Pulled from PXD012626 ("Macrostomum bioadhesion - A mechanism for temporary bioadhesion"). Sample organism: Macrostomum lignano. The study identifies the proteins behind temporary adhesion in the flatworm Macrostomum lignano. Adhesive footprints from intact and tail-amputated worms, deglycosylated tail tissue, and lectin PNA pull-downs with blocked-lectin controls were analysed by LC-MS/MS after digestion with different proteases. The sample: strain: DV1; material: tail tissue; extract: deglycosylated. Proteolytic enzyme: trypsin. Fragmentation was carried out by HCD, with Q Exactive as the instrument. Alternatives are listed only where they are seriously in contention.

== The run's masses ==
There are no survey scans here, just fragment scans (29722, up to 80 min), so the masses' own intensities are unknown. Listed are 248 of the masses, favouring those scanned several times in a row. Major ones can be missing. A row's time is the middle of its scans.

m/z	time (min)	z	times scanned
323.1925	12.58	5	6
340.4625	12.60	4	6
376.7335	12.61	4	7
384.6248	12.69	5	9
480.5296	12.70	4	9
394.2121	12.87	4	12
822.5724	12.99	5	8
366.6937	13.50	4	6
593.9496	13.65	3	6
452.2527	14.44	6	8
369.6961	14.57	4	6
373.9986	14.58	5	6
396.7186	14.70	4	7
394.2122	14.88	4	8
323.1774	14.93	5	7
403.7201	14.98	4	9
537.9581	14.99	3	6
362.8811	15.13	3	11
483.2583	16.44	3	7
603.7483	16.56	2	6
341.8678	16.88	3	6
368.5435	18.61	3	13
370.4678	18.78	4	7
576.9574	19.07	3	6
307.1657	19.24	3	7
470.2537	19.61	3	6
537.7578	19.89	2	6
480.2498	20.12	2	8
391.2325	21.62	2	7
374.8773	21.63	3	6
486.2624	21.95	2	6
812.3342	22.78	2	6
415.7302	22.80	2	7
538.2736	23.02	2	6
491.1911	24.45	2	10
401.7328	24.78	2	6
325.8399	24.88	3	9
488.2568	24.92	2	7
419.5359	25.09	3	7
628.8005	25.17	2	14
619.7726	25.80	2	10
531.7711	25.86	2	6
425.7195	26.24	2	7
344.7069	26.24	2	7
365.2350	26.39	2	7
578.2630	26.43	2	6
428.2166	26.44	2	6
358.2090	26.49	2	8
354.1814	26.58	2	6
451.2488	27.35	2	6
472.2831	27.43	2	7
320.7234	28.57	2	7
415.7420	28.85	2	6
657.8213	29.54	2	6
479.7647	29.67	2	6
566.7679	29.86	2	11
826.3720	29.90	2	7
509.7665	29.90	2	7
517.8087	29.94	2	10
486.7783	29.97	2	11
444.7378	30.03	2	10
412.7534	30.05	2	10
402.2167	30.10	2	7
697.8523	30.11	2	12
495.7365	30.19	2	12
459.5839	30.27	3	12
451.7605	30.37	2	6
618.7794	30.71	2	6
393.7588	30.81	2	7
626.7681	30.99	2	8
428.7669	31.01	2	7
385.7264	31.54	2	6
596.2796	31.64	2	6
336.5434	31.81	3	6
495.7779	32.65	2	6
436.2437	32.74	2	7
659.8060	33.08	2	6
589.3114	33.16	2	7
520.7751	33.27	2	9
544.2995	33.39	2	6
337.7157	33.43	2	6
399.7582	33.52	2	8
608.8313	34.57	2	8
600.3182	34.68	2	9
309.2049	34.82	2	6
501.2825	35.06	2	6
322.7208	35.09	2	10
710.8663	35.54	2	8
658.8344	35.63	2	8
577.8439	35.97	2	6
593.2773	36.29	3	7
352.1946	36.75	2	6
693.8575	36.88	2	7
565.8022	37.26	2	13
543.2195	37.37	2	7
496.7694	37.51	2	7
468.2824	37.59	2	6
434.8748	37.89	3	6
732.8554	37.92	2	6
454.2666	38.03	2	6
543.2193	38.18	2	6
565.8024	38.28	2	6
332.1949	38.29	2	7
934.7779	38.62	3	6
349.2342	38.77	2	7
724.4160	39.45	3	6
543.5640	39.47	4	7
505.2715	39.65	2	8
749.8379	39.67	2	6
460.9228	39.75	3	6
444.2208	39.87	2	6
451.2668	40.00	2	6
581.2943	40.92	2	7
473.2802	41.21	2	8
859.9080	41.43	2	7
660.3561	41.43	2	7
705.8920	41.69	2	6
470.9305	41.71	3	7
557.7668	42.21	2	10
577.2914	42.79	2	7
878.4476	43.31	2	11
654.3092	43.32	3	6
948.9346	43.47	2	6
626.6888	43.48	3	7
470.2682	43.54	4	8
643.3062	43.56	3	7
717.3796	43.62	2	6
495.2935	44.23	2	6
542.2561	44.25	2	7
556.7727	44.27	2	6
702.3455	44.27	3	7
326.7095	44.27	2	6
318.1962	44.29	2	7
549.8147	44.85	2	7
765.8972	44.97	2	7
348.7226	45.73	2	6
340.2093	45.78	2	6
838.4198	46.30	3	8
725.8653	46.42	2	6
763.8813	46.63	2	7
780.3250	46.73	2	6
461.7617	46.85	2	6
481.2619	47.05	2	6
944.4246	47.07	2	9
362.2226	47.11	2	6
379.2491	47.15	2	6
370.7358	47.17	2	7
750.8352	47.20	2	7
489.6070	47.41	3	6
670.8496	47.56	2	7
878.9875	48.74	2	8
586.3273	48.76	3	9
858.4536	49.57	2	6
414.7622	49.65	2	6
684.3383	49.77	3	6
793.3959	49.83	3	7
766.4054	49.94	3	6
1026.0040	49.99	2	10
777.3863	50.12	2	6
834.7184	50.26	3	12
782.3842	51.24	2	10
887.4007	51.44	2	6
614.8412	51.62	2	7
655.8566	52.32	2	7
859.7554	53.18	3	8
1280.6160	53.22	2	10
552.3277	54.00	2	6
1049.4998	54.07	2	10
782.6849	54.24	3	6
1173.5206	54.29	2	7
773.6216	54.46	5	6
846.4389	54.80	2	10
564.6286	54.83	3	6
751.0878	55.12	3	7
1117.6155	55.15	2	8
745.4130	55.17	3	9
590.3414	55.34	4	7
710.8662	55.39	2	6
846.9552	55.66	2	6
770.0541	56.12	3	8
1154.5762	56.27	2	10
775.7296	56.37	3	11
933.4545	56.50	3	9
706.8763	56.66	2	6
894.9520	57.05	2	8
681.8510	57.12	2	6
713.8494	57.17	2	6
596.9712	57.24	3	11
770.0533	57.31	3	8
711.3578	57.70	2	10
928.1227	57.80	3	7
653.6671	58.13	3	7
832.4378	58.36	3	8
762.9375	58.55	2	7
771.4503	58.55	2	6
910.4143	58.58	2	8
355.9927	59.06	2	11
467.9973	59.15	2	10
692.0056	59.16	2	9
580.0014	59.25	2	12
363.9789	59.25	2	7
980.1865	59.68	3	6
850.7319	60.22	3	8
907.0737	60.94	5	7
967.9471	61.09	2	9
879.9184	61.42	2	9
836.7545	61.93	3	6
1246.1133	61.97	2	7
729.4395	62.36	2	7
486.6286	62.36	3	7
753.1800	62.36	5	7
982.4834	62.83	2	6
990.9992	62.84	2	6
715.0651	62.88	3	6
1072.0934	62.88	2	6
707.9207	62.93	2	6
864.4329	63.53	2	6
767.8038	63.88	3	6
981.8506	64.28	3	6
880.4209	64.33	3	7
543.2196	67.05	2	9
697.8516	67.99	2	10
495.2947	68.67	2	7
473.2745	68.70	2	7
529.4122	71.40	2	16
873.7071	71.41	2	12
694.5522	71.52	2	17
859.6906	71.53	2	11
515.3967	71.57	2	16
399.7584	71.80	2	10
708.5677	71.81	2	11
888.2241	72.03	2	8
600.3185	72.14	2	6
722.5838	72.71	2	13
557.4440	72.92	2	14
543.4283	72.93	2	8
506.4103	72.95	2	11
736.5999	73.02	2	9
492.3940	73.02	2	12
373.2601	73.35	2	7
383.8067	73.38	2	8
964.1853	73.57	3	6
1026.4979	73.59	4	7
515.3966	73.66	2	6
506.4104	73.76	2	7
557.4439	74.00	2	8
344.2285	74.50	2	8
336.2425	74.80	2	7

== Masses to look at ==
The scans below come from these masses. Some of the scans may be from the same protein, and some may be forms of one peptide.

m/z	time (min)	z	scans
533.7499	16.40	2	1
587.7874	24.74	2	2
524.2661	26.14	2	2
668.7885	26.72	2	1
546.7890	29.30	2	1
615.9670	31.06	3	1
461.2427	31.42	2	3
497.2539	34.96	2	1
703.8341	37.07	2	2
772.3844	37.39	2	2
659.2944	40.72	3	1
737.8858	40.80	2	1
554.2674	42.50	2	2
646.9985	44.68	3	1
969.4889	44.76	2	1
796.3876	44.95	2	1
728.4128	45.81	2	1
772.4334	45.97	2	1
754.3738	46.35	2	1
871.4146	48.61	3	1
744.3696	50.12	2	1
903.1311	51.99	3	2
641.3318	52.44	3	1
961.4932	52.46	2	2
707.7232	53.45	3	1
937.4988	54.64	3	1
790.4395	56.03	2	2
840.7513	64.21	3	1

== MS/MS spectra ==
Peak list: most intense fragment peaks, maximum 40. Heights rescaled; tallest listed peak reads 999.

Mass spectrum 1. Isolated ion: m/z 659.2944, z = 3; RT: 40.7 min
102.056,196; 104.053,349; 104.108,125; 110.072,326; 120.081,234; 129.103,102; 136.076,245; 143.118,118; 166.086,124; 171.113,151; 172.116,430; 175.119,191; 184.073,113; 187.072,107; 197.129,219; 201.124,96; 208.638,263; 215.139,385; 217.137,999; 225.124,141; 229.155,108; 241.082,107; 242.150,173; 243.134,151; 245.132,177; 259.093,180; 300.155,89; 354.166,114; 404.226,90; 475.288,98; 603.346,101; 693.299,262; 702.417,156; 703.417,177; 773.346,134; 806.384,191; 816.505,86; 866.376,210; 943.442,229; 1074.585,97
Putative peptide: MLGELDDMQHLC[+57.0215]ETQR
Match confidence: 90%
Lower-ranked matches: none found
From: Paramyosin (A0A1I8G101)
Annotated peaks: [(217.137, "a2"), (215.139, "internal EL-CO"), (104.053, "immonium M"), (110.072, "immonium H"), (693.299, "y5"), (943.442, "y7"), (866.376, "y14(2+)"), (102.056, "immonium E"), (175.119, "y1"), (806.384, "y6"), (245.132, "b2"), (171.113, "internal LG"), (243.134, "internal EL"), (225.124, "internal EL-H2O"), (773.346, "y12(2+)"), (143.118, "internal LG-CO"), (187.072, "internal GE"), (404.226, "y3"), (300.155, "internal LGE")]

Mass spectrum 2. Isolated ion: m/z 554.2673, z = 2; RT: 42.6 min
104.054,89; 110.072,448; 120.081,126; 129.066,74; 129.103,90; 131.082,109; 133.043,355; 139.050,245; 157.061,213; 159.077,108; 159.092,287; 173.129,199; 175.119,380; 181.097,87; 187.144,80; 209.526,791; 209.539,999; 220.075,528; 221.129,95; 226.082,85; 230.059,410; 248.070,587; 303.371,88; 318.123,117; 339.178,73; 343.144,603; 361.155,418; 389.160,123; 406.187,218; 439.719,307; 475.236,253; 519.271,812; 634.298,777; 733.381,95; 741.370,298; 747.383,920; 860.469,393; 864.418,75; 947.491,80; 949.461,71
Putative peptide: C[+57.0215]SILDIAC[+57.0215]R
Match confidence: 99%
Lower-ranked matches: none found
From: Uncharacterized protein (BOX15_Mlig006455g3, A0A267DDF3)
Annotated peaks: [(747.383, "y6"), (519.271, "y4"), (634.298, "y5"), (343.144, "b3-H2O"), (248.070, "b2"), (220.075, "a2"), (361.155, "b3"), (230.059, "b2-H2O"), (860.469, "y7"), (175.119, "y1"), (133.043, "a1"), (406.187, "y3"), (389.160, "y3-NH3"), (318.123, "y2-NH3"), (947.491, "y8")]

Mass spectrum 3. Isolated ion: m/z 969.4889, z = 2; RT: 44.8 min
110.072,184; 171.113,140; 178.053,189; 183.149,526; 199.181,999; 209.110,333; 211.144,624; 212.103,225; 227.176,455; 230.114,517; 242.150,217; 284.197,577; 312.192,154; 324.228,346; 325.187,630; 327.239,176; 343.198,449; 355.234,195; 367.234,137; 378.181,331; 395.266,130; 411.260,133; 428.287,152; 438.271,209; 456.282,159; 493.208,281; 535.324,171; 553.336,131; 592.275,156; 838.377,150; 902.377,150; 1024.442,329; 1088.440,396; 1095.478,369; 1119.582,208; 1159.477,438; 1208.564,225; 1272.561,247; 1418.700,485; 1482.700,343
Putative peptide: LIGATPIIAGEYM[+15.9949]VDC[+57.0215]AK
Match confidence: 99%
Lower-ranked matches: none found
From: Uncharacterized protein (BOX15_Mlig006455g3, A0A267DDF3)
Annotated peaks: [(199.181, "a2"), (211.144, "internal PI"), (284.197, "b3"), (183.149, "internal PI-CO"), (230.114, "internal GAT"), (1418.700, "y13-CH4SO"), (227.176, "b2"), (343.198, "internal IGAT"), (1159.477, "y10"), (1088.440, "y9"), (1095.478, "y10-CH4SO"), (324.228, "internal PII"), (1482.700, "y13"), (378.181, "y3"), (1024.442, "y9-CH4SO"), (493.208, "y4"), (1272.561, "y11"), (212.103, "internal GAT-H2O"), (1208.564, "y11-CH4SO"), (242.150, "internal IGA"), (438.271, "b5-H2O"), (355.234, "b4"), (327.239, "a4"), (535.324, "b6-H2O"), (456.282, "b5"), (592.275, "y5"), (312.192, "internal TPI"), (428.287, "a5"), (838.377, "y7-CH4SO"), (902.377, "y7"), (171.113, "internal IG"), (553.336, "b6"), (395.266, "internal PIIA")]

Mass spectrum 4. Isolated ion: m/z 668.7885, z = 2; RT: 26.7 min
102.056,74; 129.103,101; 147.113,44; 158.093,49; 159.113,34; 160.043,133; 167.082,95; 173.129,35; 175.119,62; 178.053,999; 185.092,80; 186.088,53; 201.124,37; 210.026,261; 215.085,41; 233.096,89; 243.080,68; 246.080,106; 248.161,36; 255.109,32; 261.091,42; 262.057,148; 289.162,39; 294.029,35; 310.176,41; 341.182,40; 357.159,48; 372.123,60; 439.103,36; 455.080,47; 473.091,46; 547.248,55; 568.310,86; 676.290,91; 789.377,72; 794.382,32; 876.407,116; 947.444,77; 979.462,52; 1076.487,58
Putative peptide: EMEASLEEENR
Match confidence: 99%
Lower-ranked matches: none found
From: Paramyosin (A0A1I8G101)
Annotated peaks: [(876.407, "y7"), (676.290, "y5"), (233.096, "a2"), (947.444, "y8"), (102.056, "a1"), (789.377, "y6"), (243.080, "b2-H2O"), (175.119, "y1"), (372.123, "b3-H2O"), (1076.487, "y9"), (547.248, "y4"), (158.093, "y1-NH3"), (261.091, "b2"), (289.162, "y2")]

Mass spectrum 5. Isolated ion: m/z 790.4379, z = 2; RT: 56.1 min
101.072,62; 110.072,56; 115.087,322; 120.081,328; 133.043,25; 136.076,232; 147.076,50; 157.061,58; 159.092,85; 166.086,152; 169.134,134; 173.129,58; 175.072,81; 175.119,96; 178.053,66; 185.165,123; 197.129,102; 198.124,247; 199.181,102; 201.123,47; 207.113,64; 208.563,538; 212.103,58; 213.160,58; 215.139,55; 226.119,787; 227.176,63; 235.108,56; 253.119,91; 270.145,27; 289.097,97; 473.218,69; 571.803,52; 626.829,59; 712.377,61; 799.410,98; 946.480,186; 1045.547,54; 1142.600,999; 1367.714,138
Putative peptide: LVPQPVFSFYLNR
Match confidence: 99%
Lower-ranked matches: none found
From: Uncharacterized protein (BOX15_Mlig006455g3, A0A267DDF3)
Annotated peaks: [(1142.600, "y9"), (226.119, "internal PQ"), (120.081, "immonium F"), (198.124, "internal PQ-CO"), (136.076, "immonium Y"), (946.480, "y7"), (1367.714, "y11"), (169.134, "internal VP-CO"), (185.165, "a2"), (197.129, "internal VP"), (799.410, "y6"), (175.119, "y1"), (207.113, "internal FS-CO"), (101.072, "immonium Q"), (712.377, "y5"), (626.829, "y10-H2O(2+)"), (213.160, "b2"), (235.108, "internal FS"), (1045.547, "y8"), (571.803, "y9(2+)")]

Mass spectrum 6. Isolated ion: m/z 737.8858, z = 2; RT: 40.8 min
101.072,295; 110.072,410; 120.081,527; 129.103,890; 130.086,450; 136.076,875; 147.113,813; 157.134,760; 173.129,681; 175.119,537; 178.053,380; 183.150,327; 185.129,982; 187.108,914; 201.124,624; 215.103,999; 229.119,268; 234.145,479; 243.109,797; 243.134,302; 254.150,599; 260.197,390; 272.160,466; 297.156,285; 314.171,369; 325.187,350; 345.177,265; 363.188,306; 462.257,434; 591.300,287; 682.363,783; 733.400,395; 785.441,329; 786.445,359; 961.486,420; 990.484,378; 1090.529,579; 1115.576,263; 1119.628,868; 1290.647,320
Putative peptide: IASLEEQLEVESK
Match confidence: 99%
Lower-ranked matches: none found
From: Paramyosin (A0A1I8G101)
Annotated peaks: [(185.129, "b2"), (129.103, "y1-H2O"), (147.113, "y1"), (157.134, "a2"), (254.150, "b3-H2O"), (1090.529, "y9"), (234.145, "y2"), (272.160, "b3"), (130.086, "y1-NH3"), (462.257, "y4"), (961.486, "y8"), (1290.647, "y11"), (363.188, "y3"), (101.072, "immonium Q"), (591.300, "y5"), (345.177, "y3-H2O")]

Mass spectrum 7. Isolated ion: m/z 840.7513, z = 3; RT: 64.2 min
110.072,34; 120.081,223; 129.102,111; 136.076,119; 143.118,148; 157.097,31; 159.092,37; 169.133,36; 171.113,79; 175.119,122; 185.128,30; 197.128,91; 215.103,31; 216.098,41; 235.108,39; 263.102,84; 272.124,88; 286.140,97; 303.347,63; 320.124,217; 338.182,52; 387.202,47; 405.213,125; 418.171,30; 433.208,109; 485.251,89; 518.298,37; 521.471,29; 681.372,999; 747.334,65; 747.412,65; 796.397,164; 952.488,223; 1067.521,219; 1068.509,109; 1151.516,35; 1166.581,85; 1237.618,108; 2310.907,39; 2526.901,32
Putative peptide: FDGILGMGYNTIAVDGVDPVFYR as its M+1 isotope
Match confidence: 99%
Lower-ranked matches: none found
From: Uncharacterized protein (BOX15_Mlig006455g3, A0A267DDF3)
Annotated peaks: [(681.372, "y5"), (952.488, "y8"), (120.081, "immonium F"), (1067.521, "y9"), (320.124, "b3"), (796.397, "y6"), (143.118, "internal GI-CO"), (405.213, "a4"), (175.119, "y1"), (136.076, "immonium Y"), (129.102, "internal GV-CO"), (433.208, "b4"), (1237.618, "y11"), (286.140, "internal DGI"), (197.128, "internal PV"), (485.251, "y3"), (272.124, "internal VDG"), (1166.581, "y10"), (263.102, "b2"), (171.113, "internal GI"), (338.182, "y2"), (216.098, "internal NT"), (235.108, "a2"), (169.133, "internal PV-CO"), (1151.516, "b11-H2O"), (215.103, "internal VD"), (157.097, "internal GV"), (185.128, "internal IA")]

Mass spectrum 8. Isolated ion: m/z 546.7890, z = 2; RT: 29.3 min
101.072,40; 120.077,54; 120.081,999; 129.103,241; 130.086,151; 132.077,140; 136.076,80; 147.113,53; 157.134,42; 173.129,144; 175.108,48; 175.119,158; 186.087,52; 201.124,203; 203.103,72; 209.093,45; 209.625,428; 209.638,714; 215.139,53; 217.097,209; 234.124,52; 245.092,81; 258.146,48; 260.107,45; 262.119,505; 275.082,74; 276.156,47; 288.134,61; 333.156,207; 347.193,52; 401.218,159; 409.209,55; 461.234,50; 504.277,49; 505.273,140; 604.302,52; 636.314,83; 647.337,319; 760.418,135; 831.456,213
Putative peptide: FNALVSNAEK
Match confidence: 99%
Lower-ranked matches: none found
From: Dipeptidyl peptidase 3 (A0A1I8HAG1)
Annotated peaks: [(120.081, "immonium F"), (262.119, "b2"), (647.337, "y6"), (129.103, "y1-H2O"), (831.456, "y8"), (333.156, "b3"), (130.086, "y1-NH3"), (760.418, "y7"), (245.092, "b2-NH3"), (147.113, "y1"), (186.087, "internal NA"), (347.193, "y3"), (234.124, "a2"), (461.234, "y4"), (258.146, "y2-H2O"), (276.156, "y2")]

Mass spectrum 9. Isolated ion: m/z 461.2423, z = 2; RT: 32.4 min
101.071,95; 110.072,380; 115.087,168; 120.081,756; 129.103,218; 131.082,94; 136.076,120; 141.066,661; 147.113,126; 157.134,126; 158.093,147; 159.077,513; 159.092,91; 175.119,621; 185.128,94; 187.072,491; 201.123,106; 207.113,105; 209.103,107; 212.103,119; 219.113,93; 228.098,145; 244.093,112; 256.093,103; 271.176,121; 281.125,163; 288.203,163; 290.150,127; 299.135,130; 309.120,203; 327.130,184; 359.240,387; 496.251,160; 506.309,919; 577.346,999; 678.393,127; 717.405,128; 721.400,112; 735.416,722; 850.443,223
Putative peptide: AN[+0.9840]GTAFAIR
Match confidence: 99%
Lower-ranked matches: none found
From: Uncharacterized protein (BOX15_Mlig006455g3, A0A267DDF3)
Annotated peaks: [(577.346, "y5"), (506.309, "y4"), (120.081, "immonium F"), (735.416, "y7"), (175.119, "y1"), (159.077, "a2"), (187.072, "b2"), (359.240, "y3"), (850.443, "y8"), (327.130, "b4-H2O"), (288.203, "y2"), (158.093, "y1-NH3"), (717.405, "y7-H2O"), (290.150, "internal AFA"), (678.393, "y6"), (157.134, "internal AI-CO"), (271.176, "y2-NH3"), (244.093, "b3"), (185.128, "internal AI"), (219.113, "internal AF")]

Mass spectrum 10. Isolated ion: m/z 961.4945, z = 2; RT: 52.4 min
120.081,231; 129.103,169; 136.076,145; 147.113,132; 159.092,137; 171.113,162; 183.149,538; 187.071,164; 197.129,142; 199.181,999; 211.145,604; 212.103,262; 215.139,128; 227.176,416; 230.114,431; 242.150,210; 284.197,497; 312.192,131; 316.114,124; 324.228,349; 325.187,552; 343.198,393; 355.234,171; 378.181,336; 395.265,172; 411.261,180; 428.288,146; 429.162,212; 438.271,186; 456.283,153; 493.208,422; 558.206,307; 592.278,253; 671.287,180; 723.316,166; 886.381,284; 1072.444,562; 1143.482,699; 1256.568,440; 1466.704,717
Against scan 3, the neutral mass is about 15.99 Da lighter. Recurring here: scan 3's b2, b3, b4, b5, y3, y4 and y5. Shifted by that mass: scan 3's y7 to 886.381, y9 to 1072.444, y10 to 1143.482, y11 to 1256.568, y13 to 1466.704.
Putative peptide: LIGATPIIAGEYMVDC[+57.0215]AK
Match confidence: 99%
Lower-ranked matches: none found
From: Uncharacterized protein (BOX15_Mlig006455g3, A0A267DDF3)
Annotated peaks: [(199.181, "a2"), (1466.704, "y13"), (1143.482, "y10"), (211.145, "internal PI"), (1072.444, "y9"), (183.149, "internal PI-CO"), (284.197, "b3"), (1256.568, "y11"), (230.114, "internal GAT"), (493.208, "y4"), (227.176, "b2"), (343.198, "internal IGAT"), (324.228, "internal PII"), (378.181, "y3"), (886.381, "y7"), (212.103, "internal GAT-H2O"), (592.278, "y5"), (242.150, "internal IGA"), (438.271, "b5-H2O"), (395.265, "internal PIIA"), (355.234, "b4"), (129.103, "y1-H2O"), (723.316, "y6"), (187.071, "internal GE"), (171.113, "internal IG"), (456.283, "b5"), (428.288, "a5"), (136.076, "immonium Y"), (147.113, "y1"), (312.192, "internal TPI")]

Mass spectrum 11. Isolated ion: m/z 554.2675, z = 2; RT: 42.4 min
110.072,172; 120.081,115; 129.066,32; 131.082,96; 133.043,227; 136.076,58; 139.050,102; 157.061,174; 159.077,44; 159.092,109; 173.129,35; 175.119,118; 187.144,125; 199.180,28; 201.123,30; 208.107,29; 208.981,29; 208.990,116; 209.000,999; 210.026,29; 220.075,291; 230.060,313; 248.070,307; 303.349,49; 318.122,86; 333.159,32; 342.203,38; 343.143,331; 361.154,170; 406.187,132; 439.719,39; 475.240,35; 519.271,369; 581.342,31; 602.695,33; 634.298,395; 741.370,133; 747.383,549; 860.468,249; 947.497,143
Same precursor as scan 2 and at about the same time. Recurring here: that scan's b3, y1, y3, y4, y5, y6, y7 and y8.
Putative peptide: C[+57.0215]SILDIAC[+57.0215]R
Match confidence: 99%
Lower-ranked matches: none found
From: Uncharacterized protein (BOX15_Mlig006455g3, A0A267DDF3)
Annotated peaks: [(747.383, "y6"), (634.298, "y5"), (519.271, "y4"), (343.143, "b3-H2O"), (230.060, "b2-H2O"), (248.070, "b2"), (220.075, "a2"), (860.468, "y7"), (133.043, "a1"), (361.154, "b3"), (947.497, "y8"), (406.187, "y3"), (175.119, "y1"), (318.122, "y2-NH3"), (342.203, "internal ILD"), (173.129, "internal SI-CO"), (333.159, "a3"), (201.123, "internal SI")]

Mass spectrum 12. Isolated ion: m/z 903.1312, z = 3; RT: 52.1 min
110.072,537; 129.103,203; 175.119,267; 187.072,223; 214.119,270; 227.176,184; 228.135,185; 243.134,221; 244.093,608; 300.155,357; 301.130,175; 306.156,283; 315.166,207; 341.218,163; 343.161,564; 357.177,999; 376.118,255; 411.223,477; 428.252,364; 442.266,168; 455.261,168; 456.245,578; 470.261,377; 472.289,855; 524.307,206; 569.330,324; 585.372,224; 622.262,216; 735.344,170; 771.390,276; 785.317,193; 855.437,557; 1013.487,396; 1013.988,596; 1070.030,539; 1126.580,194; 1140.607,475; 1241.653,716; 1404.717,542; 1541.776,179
Putative peptide: VGGELILGGSDPAHYTGSFTYLPVTR
Match confidence: 99%
Lower-ranked matches: none found
From: Uncharacterized protein (BOX15_Mlig006455g3, A0A267DDF3)
Annotated peaks: [(357.177, "internal GGEL"), (472.289, "y4"), (1241.653, "y11"), (244.093, "internal GGE"), (1013.988, "y19(2+) M+1"), (456.245, "b5"), (343.161, "b4"), (855.437, "y15(2+)"), (1404.717, "y12"), (1070.030, "y20(2+)"), (110.072, "immonium H"), (1140.607, "y10"), (1013.487, "y19(2+)"), (428.252, "a5"), (300.155, "internal GEL"), (569.330, "b6"), (306.156, "internal PAH"), (771.390, "y13(2+)"), (214.119, "b3"), (175.119, "y1"), (585.372, "y5"), (187.072, "internal GE"), (243.134, "internal EL"), (315.166, "a4"), (129.103, "a2"), (1126.580, "y21(2+)"), (228.135, "y4-NH3(2+)"), (227.176, "internal LI"), (1541.776, "y13"), (301.130, "internal HY"), (455.261, "y4-NH3"), (341.218, "internal ILGG")]

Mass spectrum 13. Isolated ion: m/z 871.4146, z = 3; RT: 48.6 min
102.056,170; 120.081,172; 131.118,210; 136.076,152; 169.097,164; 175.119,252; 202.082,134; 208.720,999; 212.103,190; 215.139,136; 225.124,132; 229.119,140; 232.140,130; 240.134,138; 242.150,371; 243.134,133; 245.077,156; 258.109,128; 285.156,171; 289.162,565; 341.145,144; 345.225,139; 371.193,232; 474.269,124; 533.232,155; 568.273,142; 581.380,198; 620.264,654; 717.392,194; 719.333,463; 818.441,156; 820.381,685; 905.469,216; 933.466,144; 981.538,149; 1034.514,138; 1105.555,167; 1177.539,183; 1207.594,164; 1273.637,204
Putative peptide: LQELQTHLDEVEDELTVSEDNR
Match confidence: 99%
Lower-ranked matches: none found
From: Paramyosin (A0A1I8G101)
Annotated peaks: [(820.381, "y7"), (620.264, "y5"), (289.162, "y2"), (719.333, "y6"), (242.150, "b2"), (175.119, "y1"), (371.193, "b3"), (1177.539, "y10"), (102.056, "immonium E"), (1207.594, "b10"), (245.077, "internal DE"), (533.232, "y4"), (933.466, "y8"), (229.119, "internal LD"), (215.139, "internal LT"), (243.134, "internal EL"), (225.124, "b2-NH3"), (258.109, "internal QE")]

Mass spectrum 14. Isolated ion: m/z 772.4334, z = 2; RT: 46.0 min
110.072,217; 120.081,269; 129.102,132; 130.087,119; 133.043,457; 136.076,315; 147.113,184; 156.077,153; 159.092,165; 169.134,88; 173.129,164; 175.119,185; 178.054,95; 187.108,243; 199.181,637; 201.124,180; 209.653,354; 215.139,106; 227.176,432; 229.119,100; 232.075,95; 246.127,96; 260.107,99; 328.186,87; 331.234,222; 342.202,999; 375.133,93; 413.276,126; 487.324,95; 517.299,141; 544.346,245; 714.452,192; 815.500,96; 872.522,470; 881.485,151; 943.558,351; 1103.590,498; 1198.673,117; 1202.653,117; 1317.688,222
Putative peptide: ILDVC[+57.0215]AGTGLGGVALK
Match confidence: 99%
Lower-ranked matches: none found
From: MTS domain-containing protein (A0A1I8JLX0)
Annotated peaks: [(342.202, "b3"), (199.181, "a2"), (1103.590, "y12"), (872.522, "y10"), (133.043, "immonium C(cam)"), (227.176, "b2"), (943.558, "y11"), (544.346, "y6"), (331.234, "y3"), (1317.688, "y14"), (714.452, "y8"), (147.113, "y1"), (201.124, "internal LD-CO"), (129.102, "y1-H2O"), (413.276, "y4-NH3"), (130.087, "y1-NH3"), (1202.653, "y13"), (229.119, "internal LD"), (260.107, "internal VC[+57.0215]"), (815.500, "y9"), (487.324, "y5"), (232.075, "internal C[+57.0215]A"), (375.133, "internal DVC[+57.0215]"), (328.186, "internal LDV")]

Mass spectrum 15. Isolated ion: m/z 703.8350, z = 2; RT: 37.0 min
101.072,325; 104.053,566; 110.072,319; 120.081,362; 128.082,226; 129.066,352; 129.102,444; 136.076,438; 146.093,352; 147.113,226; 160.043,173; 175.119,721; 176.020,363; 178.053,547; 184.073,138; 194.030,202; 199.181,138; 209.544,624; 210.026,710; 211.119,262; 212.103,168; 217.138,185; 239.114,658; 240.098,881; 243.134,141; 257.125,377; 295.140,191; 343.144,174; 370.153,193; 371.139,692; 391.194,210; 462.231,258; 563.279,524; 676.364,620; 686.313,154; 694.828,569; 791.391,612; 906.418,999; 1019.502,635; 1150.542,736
Putative peptide: QQMLDDLTASER
Match confidence: 99%
Lower-ranked matches: none found
From: Paramyosin (A0A1I8G101)
Annotated peaks: [(906.418, "y8"), (240.098, "b2-NH3"), (1150.542, "y10"), (175.119, "y1"), (371.139, "b3-NH3"), (239.114, "b2-H2O"), (1019.502, "y9"), (676.364, "y6"), (791.391, "y7"), (694.828, "precursor-H2O(2+)"), (104.053, "immonium M"), (563.279, "y5"), (257.125, "b2"), (101.072, "a1"), (462.231, "y4"), (391.194, "y3"), (370.153, "b3-H2O")]

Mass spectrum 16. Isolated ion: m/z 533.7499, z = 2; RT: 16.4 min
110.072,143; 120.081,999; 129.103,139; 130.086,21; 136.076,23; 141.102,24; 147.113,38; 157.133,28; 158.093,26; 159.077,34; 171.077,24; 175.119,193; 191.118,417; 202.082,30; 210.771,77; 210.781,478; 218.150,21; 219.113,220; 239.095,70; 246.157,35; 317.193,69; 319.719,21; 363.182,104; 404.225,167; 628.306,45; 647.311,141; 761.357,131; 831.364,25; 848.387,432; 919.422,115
Putative peptide: FASNNESAAR
Match confidence: 99%
Lower-ranked matches: none found
From: Dynein axonemal light chain 4 (A0A1I8I5Z3)
Annotated peaks: [(120.081, "immonium F"), (848.387, "y8"), (191.118, "a2"), (219.113, "b2"), (175.119, "y1"), (404.225, "y4"), (647.311, "y6"), (761.357, "y7"), (919.422, "y9"), (317.193, "y3"), (246.157, "y2"), (159.077, "internal AS"), (202.082, "internal SN"), (158.093, "y1-NH3"), (831.364, "y8-NH3")]

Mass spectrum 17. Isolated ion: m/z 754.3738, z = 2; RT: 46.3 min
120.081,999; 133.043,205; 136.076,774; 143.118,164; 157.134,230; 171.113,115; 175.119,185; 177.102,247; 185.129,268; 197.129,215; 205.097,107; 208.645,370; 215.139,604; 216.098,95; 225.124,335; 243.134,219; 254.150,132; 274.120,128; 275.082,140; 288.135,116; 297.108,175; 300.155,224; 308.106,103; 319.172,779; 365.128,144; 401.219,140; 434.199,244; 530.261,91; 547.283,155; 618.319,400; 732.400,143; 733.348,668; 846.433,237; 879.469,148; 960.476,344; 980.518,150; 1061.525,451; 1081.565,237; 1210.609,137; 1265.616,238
Putative peptide: ELGFTNIDAIDGSR
Match confidence: 99%
Lower-ranked matches: none found
From: MTS domain-containing protein (A0A1I8JLX0)
Annotated peaks: [(120.081, "immonium F"), (319.172, "y3"), (733.348, "y7"), (215.139, "a2"), (1061.525, "y10"), (618.319, "y6"), (960.476, "y9"), (225.124, "b2-H2O"), (185.129, "internal AI"), (177.102, "internal GF-CO"), (434.199, "y4"), (1265.616, "y12"), (846.433, "y8"), (157.134, "internal AI-CO"), (300.155, "b3"), (243.134, "b2"), (175.119, "y1"), (143.118, "internal LG-CO"), (547.283, "y5"), (171.113, "internal LG"), (205.097, "internal GF"), (216.098, "internal TN"), (530.261, "b5-H2O")]

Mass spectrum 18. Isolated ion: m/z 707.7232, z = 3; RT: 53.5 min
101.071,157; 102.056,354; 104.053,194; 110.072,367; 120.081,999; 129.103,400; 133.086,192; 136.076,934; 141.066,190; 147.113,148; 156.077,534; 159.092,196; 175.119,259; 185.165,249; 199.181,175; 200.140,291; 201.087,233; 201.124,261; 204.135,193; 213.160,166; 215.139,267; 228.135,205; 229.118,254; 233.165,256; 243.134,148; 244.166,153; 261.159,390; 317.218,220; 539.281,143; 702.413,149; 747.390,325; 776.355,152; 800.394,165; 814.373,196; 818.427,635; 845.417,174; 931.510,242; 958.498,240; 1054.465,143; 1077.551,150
Putative peptide: KKLETEYANLLASLDDIGK
Match confidence: 90%
Lower-ranked matches: none found
From: Paramyosin (A0A1I8G101)
Annotated peaks: [(136.076, "immonium Y"), (818.427, "y8"), (129.103, "b2(2+)"), (102.056, "immonium E"), (747.390, "y7"), (931.510, "y9"), (317.218, "y3"), (204.135, "y2"), (1077.551, "b9"), (147.113, "y1"), (539.281, "b9(2+)")]

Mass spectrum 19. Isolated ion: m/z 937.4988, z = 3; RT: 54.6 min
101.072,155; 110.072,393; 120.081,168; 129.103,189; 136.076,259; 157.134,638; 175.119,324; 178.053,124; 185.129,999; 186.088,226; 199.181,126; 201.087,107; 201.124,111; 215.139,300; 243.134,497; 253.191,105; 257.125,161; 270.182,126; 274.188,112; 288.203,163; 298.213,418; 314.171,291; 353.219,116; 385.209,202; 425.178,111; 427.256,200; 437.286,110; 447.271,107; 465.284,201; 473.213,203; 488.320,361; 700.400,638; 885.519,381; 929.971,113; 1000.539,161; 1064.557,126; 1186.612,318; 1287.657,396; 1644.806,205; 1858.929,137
Putative peptide: ALLEAGQGLVTIDEITGEDGKPDLTVR
Match confidence: 99%
Lower-ranked matches: none found
From: Dipeptidyl peptidase 3 (A0A1I8HAG1)
Annotated peaks: [(185.129, "b2"), (700.400, "y6"), (157.134, "a2"), (243.134, "internal LE"), (298.213, "b3"), (1287.657, "y12"), (885.519, "y8"), (488.320, "y4"), (175.119, "y1"), (1186.612, "y11"), (215.139, "internal TI"), (314.171, "internal LEA"), (186.088, "internal GQ"), (1644.806, "y15"), (427.256, "b4"), (1000.539, "y9"), (257.125, "internal AGQ"), (101.072, "immonium Q"), (1858.929, "y17"), (270.182, "internal GLV"), (1064.557, "y20(2+)"), (929.971, "y17(2+)"), (274.188, "y2"), (201.124, "internal VT"), (201.087, "internal EA")]

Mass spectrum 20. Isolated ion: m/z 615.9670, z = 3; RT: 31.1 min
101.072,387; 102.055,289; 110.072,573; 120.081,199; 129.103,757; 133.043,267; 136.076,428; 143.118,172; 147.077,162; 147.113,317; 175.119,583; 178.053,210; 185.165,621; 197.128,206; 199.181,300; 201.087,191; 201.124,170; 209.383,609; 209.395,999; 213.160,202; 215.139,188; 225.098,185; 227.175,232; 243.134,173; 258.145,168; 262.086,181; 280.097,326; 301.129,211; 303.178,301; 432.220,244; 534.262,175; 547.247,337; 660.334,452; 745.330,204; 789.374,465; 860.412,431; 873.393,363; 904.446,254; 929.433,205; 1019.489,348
Putative peptide: KVGEDSEQLAELDEQR
Match confidence: 99%
Lower-ranked matches: none found
From: Paramyosin (A0A1I8G101)
Annotated peaks: [(175.119, "y1"), (789.374, "y6"), (660.334, "y5"), (860.412, "y7"), (101.072, "immonium Q"), (873.393, "b8"), (547.247, "y4"), (303.178, "y2"), (102.055, "immonium E"), (432.220, "y3"), (745.330, "b7")]

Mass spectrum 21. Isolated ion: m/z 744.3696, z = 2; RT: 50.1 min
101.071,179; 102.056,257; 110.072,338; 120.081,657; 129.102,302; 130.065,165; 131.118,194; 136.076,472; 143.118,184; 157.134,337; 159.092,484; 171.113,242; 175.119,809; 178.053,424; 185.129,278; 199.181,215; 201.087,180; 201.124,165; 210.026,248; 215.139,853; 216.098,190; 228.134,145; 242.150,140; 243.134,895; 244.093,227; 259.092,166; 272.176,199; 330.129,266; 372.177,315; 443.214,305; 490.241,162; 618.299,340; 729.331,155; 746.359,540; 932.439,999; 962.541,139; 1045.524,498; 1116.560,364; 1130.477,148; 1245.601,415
Putative peptide: IEEALWQQWER
Match confidence: 99%
Lower-ranked matches: none found
From: Dipeptidyl peptidase 3 (A0A1I8HAG1)
Annotated peaks: [(932.439, "y6"), (243.134, "b2"), (215.139, "a2"), (175.119, "y1"), (746.359, "y5"), (1045.524, "y7"), (159.092, "immonium W"), (1245.601, "y9"), (1116.560, "y8"), (618.299, "y4"), (157.134, "internal AL-CO"), (372.177, "b3"), (443.214, "b4"), (185.129, "internal AL"), (330.129, "internal EEA"), (102.056, "immonium E"), (201.087, "internal EA"), (101.071, "immonium Q"), (259.092, "internal EE"), (490.241, "y3"), (729.331, "y5-NH3")]

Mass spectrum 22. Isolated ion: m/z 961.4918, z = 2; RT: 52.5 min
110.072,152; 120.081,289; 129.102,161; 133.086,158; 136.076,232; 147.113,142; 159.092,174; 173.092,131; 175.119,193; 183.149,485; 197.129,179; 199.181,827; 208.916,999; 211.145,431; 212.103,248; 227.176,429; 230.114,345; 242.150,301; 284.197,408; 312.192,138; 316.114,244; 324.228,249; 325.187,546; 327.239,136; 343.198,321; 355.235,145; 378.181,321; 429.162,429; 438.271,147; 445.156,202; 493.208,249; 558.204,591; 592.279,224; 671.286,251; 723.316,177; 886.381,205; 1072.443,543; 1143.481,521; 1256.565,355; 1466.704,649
The same precursor as scan 10 and at about the same time. Shared peaks include scan 10's y4, y5, y6, y7, y9, y10, y11 and y13.
Putative peptide: LIGATPIIAGEYMVDC[+57.0215]AK
Match confidence: 99%
Lower-ranked matches: none found
From: Uncharacterized protein (BOX15_Mlig006455g3, A0A267DDF3)
Annotated peaks: [(199.181, "a2"), (1466.704, "y13"), (1072.443, "y9"), (1143.481, "y10"), (183.149, "internal PI-CO"), (211.145, "internal PI"), (227.176, "b2"), (284.197, "b3"), (1256.565, "y11"), (230.114, "internal GAT"), (343.198, "internal IGAT"), (378.181, "y3"), (242.150, "internal IGA"), (493.208, "y4"), (324.228, "internal PII"), (212.103, "internal GAT-H2O"), (136.076, "immonium Y"), (592.279, "y5"), (886.381, "y7"), (723.316, "y6"), (129.102, "y1-H2O"), (438.271, "b5-H2O"), (355.235, "b4"), (147.113, "y1"), (312.192, "internal TPI"), (327.239, "a4"), (173.092, "internal AT")]

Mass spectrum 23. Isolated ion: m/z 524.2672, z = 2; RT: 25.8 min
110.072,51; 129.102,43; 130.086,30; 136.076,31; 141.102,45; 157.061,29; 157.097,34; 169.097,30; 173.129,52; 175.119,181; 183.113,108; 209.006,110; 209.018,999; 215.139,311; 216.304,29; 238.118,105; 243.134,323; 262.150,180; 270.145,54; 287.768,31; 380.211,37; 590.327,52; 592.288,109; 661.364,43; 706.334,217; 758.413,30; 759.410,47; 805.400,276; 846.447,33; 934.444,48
Putative peptide: LEVNSQAMR
Match confidence: 95%
Lower-ranked matches: none found
From: Paramyosin (A0A1I8G101)
Annotated peaks: [(243.134, "b2"), (215.139, "a2"), (805.400, "y7"), (706.334, "y6"), (175.119, "y1"), (592.288, "y5"), (934.444, "y8")]

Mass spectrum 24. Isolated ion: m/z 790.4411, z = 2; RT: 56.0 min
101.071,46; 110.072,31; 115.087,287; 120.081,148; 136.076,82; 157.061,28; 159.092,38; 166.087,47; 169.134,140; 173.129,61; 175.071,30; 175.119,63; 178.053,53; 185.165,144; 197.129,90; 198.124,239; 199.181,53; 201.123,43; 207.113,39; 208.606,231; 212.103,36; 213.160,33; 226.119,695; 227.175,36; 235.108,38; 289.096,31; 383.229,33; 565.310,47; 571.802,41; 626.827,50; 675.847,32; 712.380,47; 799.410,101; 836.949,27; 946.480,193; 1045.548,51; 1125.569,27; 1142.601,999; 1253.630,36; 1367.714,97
Same precursor as scan 5 and at about the same time. Recurring here: scan 5's y1, y5, y6, y7, y8, y9, y9(2+) and y11.
Putative peptide: LVPQPVFSFYLNR
Match confidence: 90%
Lower-ranked matches: none found
From: Uncharacterized protein (BOX15_Mlig006455g3, A0A267DDF3)
Annotated peaks: [(1142.601, "y9"), (226.119, "internal PQ"), (198.124, "internal PQ-CO"), (946.480, "y7"), (120.081, "immonium F"), (185.165, "a2"), (169.134, "internal VP-CO"), (799.410, "y6"), (1367.714, "y11"), (197.129, "internal VP"), (136.076, "immonium Y"), (175.119, "y1"), (1045.548, "y8"), (626.827, "y10-H2O(2+)"), (712.380, "y5"), (565.310, "y4"), (101.071, "immonium Q"), (571.802, "y9(2+)"), (207.113, "internal FS-CO"), (235.108, "internal FS"), (1253.630, "y10-NH3"), (213.160, "b2"), (675.847, "y11-NH3(2+)"), (1125.569, "y9-NH3")]

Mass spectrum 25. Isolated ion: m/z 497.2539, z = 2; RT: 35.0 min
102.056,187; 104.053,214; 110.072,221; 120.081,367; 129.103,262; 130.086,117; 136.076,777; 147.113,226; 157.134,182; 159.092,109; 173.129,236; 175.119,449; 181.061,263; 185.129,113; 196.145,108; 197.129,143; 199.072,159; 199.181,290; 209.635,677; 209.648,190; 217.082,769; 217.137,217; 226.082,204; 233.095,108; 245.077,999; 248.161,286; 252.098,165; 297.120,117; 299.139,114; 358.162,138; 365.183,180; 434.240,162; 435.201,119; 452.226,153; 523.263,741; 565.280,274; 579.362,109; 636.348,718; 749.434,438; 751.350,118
Putative peptide: DELLANYR
Match confidence: 99%
Lower-ranked matches: none found
From: Paramyosin (A0A1I8G101)
Annotated peaks: [(245.077, "b2"), (136.076, "immonium Y"), (217.082, "a2"), (523.263, "y4"), (636.348, "y5"), (175.119, "y1"), (749.434, "y6"), (102.056, "immonium E"), (157.134, "internal LA-CO"), (452.226, "y3"), (358.162, "b3"), (435.201, "y3-NH3"), (185.129, "internal LA")]

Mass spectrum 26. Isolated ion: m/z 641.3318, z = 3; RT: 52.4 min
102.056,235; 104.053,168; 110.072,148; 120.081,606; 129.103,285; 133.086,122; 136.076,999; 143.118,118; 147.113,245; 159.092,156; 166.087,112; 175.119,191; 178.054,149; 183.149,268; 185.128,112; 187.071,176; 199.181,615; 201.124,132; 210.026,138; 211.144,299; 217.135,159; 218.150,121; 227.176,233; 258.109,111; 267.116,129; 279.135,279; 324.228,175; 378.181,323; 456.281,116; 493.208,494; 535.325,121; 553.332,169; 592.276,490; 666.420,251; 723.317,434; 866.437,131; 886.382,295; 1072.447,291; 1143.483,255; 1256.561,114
The same neutral mass as scan 10, at another charge and at about the same time. The peaks in common include that scan's y3, y4, y5, y6, y7, y9, y10 and y11.
Putative peptide: LIGATPIIAGEYMVDC[+57.0215]AK
Match confidence: 99%
Lower-ranked matches: none found
From: Uncharacterized protein (BOX15_Mlig006455g3, A0A267DDF3)
Annotated peaks: [(136.076, "immonium Y"), (199.181, "a2"), (493.208, "y4"), (592.276, "y5"), (723.317, "y6"), (378.181, "y3"), (211.144, "internal PI"), (886.382, "y7"), (1072.447, "y9"), (129.103, "y1-H2O"), (183.149, "internal PI-CO"), (1143.483, "y10"), (666.420, "b7"), (147.113, "y1"), (102.056, "immonium E"), (227.176, "b2"), (187.071, "internal GE"), (324.228, "internal PII"), (553.332, "b6"), (104.053, "immonium M"), (201.124, "y2-NH3"), (535.325, "b6-H2O"), (218.150, "y2"), (456.281, "b5"), (1256.561, "y11"), (185.128, "internal IA"), (258.109, "internal AGE")]

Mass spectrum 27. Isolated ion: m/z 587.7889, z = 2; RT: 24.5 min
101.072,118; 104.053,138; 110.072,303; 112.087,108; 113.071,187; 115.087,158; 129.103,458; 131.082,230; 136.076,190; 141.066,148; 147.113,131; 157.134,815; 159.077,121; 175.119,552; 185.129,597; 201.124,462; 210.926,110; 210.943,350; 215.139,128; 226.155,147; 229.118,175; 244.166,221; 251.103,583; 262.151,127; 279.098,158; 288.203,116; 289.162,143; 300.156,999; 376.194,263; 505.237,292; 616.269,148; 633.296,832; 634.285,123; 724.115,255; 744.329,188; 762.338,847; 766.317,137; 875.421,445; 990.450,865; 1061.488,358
Putative peptide: LADLEQENSR
Match confidence: 99%
Lower-ranked matches: none found
From: Paramyosin (A0A1I8G101)
Annotated peaks: [(300.156, "b3"), (990.450, "y8"), (762.338, "y6"), (633.296, "y5"), (157.134, "a2"), (185.129, "b2"), (175.119, "y1"), (201.124, "internal DL-CO"), (875.421, "y7"), (1061.488, "y9"), (505.237, "y4"), (376.194, "y3"), (744.329, "y6-H2O"), (229.118, "internal DL"), (616.269, "y5-NH3"), (262.151, "y2"), (101.072, "immonium Q"), (112.087, "immonium R-NH3")]

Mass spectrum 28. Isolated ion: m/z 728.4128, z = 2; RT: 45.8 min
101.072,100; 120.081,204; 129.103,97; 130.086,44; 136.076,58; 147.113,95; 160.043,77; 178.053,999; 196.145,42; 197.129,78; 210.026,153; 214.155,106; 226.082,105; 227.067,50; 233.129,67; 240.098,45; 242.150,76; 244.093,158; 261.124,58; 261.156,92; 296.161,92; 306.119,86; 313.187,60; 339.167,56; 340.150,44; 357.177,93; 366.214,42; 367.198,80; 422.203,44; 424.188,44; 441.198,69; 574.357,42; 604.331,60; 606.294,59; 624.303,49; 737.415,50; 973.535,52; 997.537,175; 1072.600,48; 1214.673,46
Putative peptide: QLAAVQQLSQELK
Match confidence: 99%
Lower-ranked matches: none found
From: Paramyosin (A0A1I8G101)
Annotated peaks: [(214.155, "a2"), (101.072, "a1"), (129.103, "y1-H2O"), (147.113, "y1"), (296.161, "b3-NH3"), (367.198, "b4-NH3"), (242.150, "b2"), (604.331, "y5"), (313.187, "b3"), (973.535, "y8"), (1072.600, "y9"), (1214.673, "y11"), (130.086, "y1-NH3"), (366.214, "b4-H2O")]

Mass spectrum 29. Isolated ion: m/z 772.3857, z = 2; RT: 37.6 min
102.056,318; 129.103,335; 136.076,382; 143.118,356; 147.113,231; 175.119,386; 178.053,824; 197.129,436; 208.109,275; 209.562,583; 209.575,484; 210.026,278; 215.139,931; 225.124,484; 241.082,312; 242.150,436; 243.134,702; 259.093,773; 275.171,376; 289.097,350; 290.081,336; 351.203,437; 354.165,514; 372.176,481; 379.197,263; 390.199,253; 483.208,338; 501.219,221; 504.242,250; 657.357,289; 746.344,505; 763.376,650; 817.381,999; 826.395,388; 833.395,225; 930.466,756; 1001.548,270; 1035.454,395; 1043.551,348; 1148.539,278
Putative peptide: ELEELLANQNDAGK
Match confidence: 99%
Lower-ranked matches: none found
From: Paramyosin (A0A1I8G101)
Annotated peaks: [(817.381, "y8"), (215.139, "a2"), (259.093, "internal EE"), (930.466, "y9"), (243.134, "b2"), (763.376, "precursor-H2O(2+)"), (354.165, "b3-H2O"), (746.344, "y7"), (225.124, "b2-H2O"), (372.176, "b3"), (275.171, "y3"), (1043.551, "y10"), (483.208, "b4-H2O"), (129.103, "y1-H2O"), (102.056, "a1"), (241.082, "internal EE-H2O"), (390.199, "y4"), (504.242, "y5"), (147.113, "y1"), (501.219, "b4")]

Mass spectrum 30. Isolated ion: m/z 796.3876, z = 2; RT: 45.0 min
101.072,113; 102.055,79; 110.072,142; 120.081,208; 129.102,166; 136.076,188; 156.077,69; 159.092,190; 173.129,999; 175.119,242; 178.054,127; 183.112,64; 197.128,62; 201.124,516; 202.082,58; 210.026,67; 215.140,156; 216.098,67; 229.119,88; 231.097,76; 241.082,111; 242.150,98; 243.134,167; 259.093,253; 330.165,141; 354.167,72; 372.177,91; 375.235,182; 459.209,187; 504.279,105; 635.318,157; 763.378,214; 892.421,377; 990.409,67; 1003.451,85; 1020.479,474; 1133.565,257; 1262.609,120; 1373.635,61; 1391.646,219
Putative peptide: TVEELQEQMESLR
Match confidence: 99%
Lower-ranked matches: none found
From: Paramyosin (A0A1I8G101)
Annotated peaks: [(173.129, "a2"), (201.124, "b2"), (1020.479, "y8"), (892.421, "y7"), (1133.565, "y9"), (259.093, "internal EE"), (175.119, "y1"), (1391.646, "y11"), (763.378, "y6"), (459.209, "b4"), (375.235, "y3"), (243.134, "internal EL"), (635.318, "y5"), (215.140, "internal EL-CO"), (330.165, "b3"), (1262.609, "y10"), (101.072, "immonium Q"), (241.082, "internal EE-H2O"), (504.279, "y4"), (242.150, "internal LQ"), (372.177, "internal EEL"), (229.119, "internal VE"), (1003.451, "y8-NH3"), (102.055, "immonium E"), (231.097, "internal EE-CO"), (354.167, "internal EEL-H2O"), (183.112, "b2-H2O"), (1373.635, "y11-H2O")]

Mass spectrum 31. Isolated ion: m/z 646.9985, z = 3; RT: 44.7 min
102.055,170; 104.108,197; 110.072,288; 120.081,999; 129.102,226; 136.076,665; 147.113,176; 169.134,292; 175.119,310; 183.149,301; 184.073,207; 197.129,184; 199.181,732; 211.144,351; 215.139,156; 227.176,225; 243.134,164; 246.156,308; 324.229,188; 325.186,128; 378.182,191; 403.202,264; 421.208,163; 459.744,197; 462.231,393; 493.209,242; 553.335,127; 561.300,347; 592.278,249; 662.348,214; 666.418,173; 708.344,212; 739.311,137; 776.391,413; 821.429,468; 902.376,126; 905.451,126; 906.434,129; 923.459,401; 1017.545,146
Putative peptide: LIGATPIIAGEYM[+15.9949]VDC[+57.0215]AK as its M+1 isotope
Match confidence: 99%
Lower-ranked matches: none found
From: Uncharacterized protein (BOX15_Mlig006455g3, A0A267DDF3)
Annotated peaks: [(199.181, "a2"), (136.076, "immonium Y"), (592.278, "y5"), (493.209, "y4"), (129.102, "y1-H2O"), (227.176, "b2"), (378.182, "y3"), (324.229, "internal PII"), (147.113, "y1"), (666.418, "b7"), (102.055, "immonium E"), (739.311, "y6"), (553.335, "b6"), (902.376, "y7")]

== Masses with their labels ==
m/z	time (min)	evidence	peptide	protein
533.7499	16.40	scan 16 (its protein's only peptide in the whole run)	FASNNESAAR	Dynein axonemal light chain 4 (A0A1I8I5Z3) (rests on one peptide)
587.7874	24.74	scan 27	LADLEQENSR	Paramyosin (A0A1I8G101)
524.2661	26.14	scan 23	LEVNSQAMR	Paramyosin (A0A1I8G101)
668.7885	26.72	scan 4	EMEASLEEENR	Paramyosin (A0A1I8G101)
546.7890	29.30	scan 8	FNALVSNAEK	Dipeptidyl peptidase 3 (A0A1I8HAG1)
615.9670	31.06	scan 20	KVGEDSEQLAELDEQR	Paramyosin (A0A1I8G101)
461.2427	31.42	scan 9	AN[+0.9840]GTAFAIR	Uncharacterized protein (A0A267DDF3)
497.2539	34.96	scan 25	DELLANYR	Paramyosin (A0A1I8G101)
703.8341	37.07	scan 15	QQMLDDLTASER	Paramyosin (A0A1I8G101)
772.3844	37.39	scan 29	ELEELLANQNDAGK	Paramyosin (A0A1I8G101)
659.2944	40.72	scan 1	MLGELDDMQHLC[+57.0215]ETQR	Paramyosin (A0A1I8G101)
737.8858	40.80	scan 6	IASLEEQLEVESK	Paramyosin (A0A1I8G101)
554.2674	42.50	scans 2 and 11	C[+57.0215]SILDIAC[+57.0215]R	Uncharacterized protein (A0A267DDF3)
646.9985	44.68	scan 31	LIGATPIIAGEYM[+15.9949]VDC[+57.0215]AK as its M+1 isotope	Uncharacterized protein (A0A267DDF3)
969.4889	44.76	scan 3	LIGATPIIAGEYM[+15.9949]VDC[+57.0215]AK	Uncharacterized protein (A0A267DDF3)
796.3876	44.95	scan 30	TVEELQEQMESLR	Paramyosin (A0A1I8G101)
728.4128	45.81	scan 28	QLAAVQQLSQELK	Paramyosin (A0A1I8G101)
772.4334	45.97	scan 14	ILDVC[+57.0215]AGTGLGGVALK	MTS domain-containing protein (A0A1I8JLX0)
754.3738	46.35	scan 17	ELGFTNIDAIDGSR	MTS domain-containing protein (A0A1I8JLX0)
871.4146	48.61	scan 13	LQELQTHLDEVEDELTVSEDNR	Paramyosin (A0A1I8G101)
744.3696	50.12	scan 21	IEEALWQQWER	Dipeptidyl peptidase 3 (A0A1I8HAG1)
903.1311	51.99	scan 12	VGGELILGGSDPAHYTGSFTYLPVTR	Uncharacterized protein (A0A267DDF3)
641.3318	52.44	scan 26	LIGATPIIAGEYMVDC[+57.0215]AK	Uncharacterized protein (A0A267DDF3)
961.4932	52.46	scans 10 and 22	LIGATPIIAGEYMVDC[+57.0215]AK	Uncharacterized protein (A0A267DDF3)
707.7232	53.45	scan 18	KKLETEYANLLASLDDIGK	Paramyosin (A0A1I8G101)
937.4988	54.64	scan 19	ALLEAGQGLVTIDEITGEDGKPDLTVR	Dipeptidyl peptidase 3 (A0A1I8HAG1)
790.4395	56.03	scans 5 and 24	LVPQPVFSFYLNR	Uncharacterized protein (A0A267DDF3)
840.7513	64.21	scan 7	FDGILGMGYNTIAVDGVDPVFYR as its M+1 isotope	Uncharacterized protein (A0A267DDF3)

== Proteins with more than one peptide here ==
- Scans 1, 4, 6, 13, 15, 18, 20, 23, 25, 27, 28, 29 and 30: 13 peptides of Paramyosin (A0A1I8G101). These scans cover residues 1233-1245, 1348-1358, 1371-1383, 1385-1400, 1431-1446, 1518-1531, 1547-1568, 1571-1579, 1626-1644, 1675-1682, 1696-1707, 1807-1816 and 1829-1841 of its 1987 residues.
- Scans 2, 3, 5, 7, 9, 10, 11, 12, 22, 24, 26 and 31: 6 peptides of Uncharacterized protein (BOX15_Mlig006455g3, A0A267DDF3). These scans cover residues 104-112, 127-135, 178-200, 206-218, 224-249 and 297-314 of its 421 residues.
- Scans 8, 19 and 21: 3 peptides of Dipeptidyl peptidase 3 (A0A1I8HAG1). These scans cover residues 124-133, 359-385 and 1198-1208 of its 1499 residues.
- Scans 14 and 17: 2 peptides of MTS domain-containing protein (A0A1I8JLX0). These scans cover residues 119-148 of its 268 residues.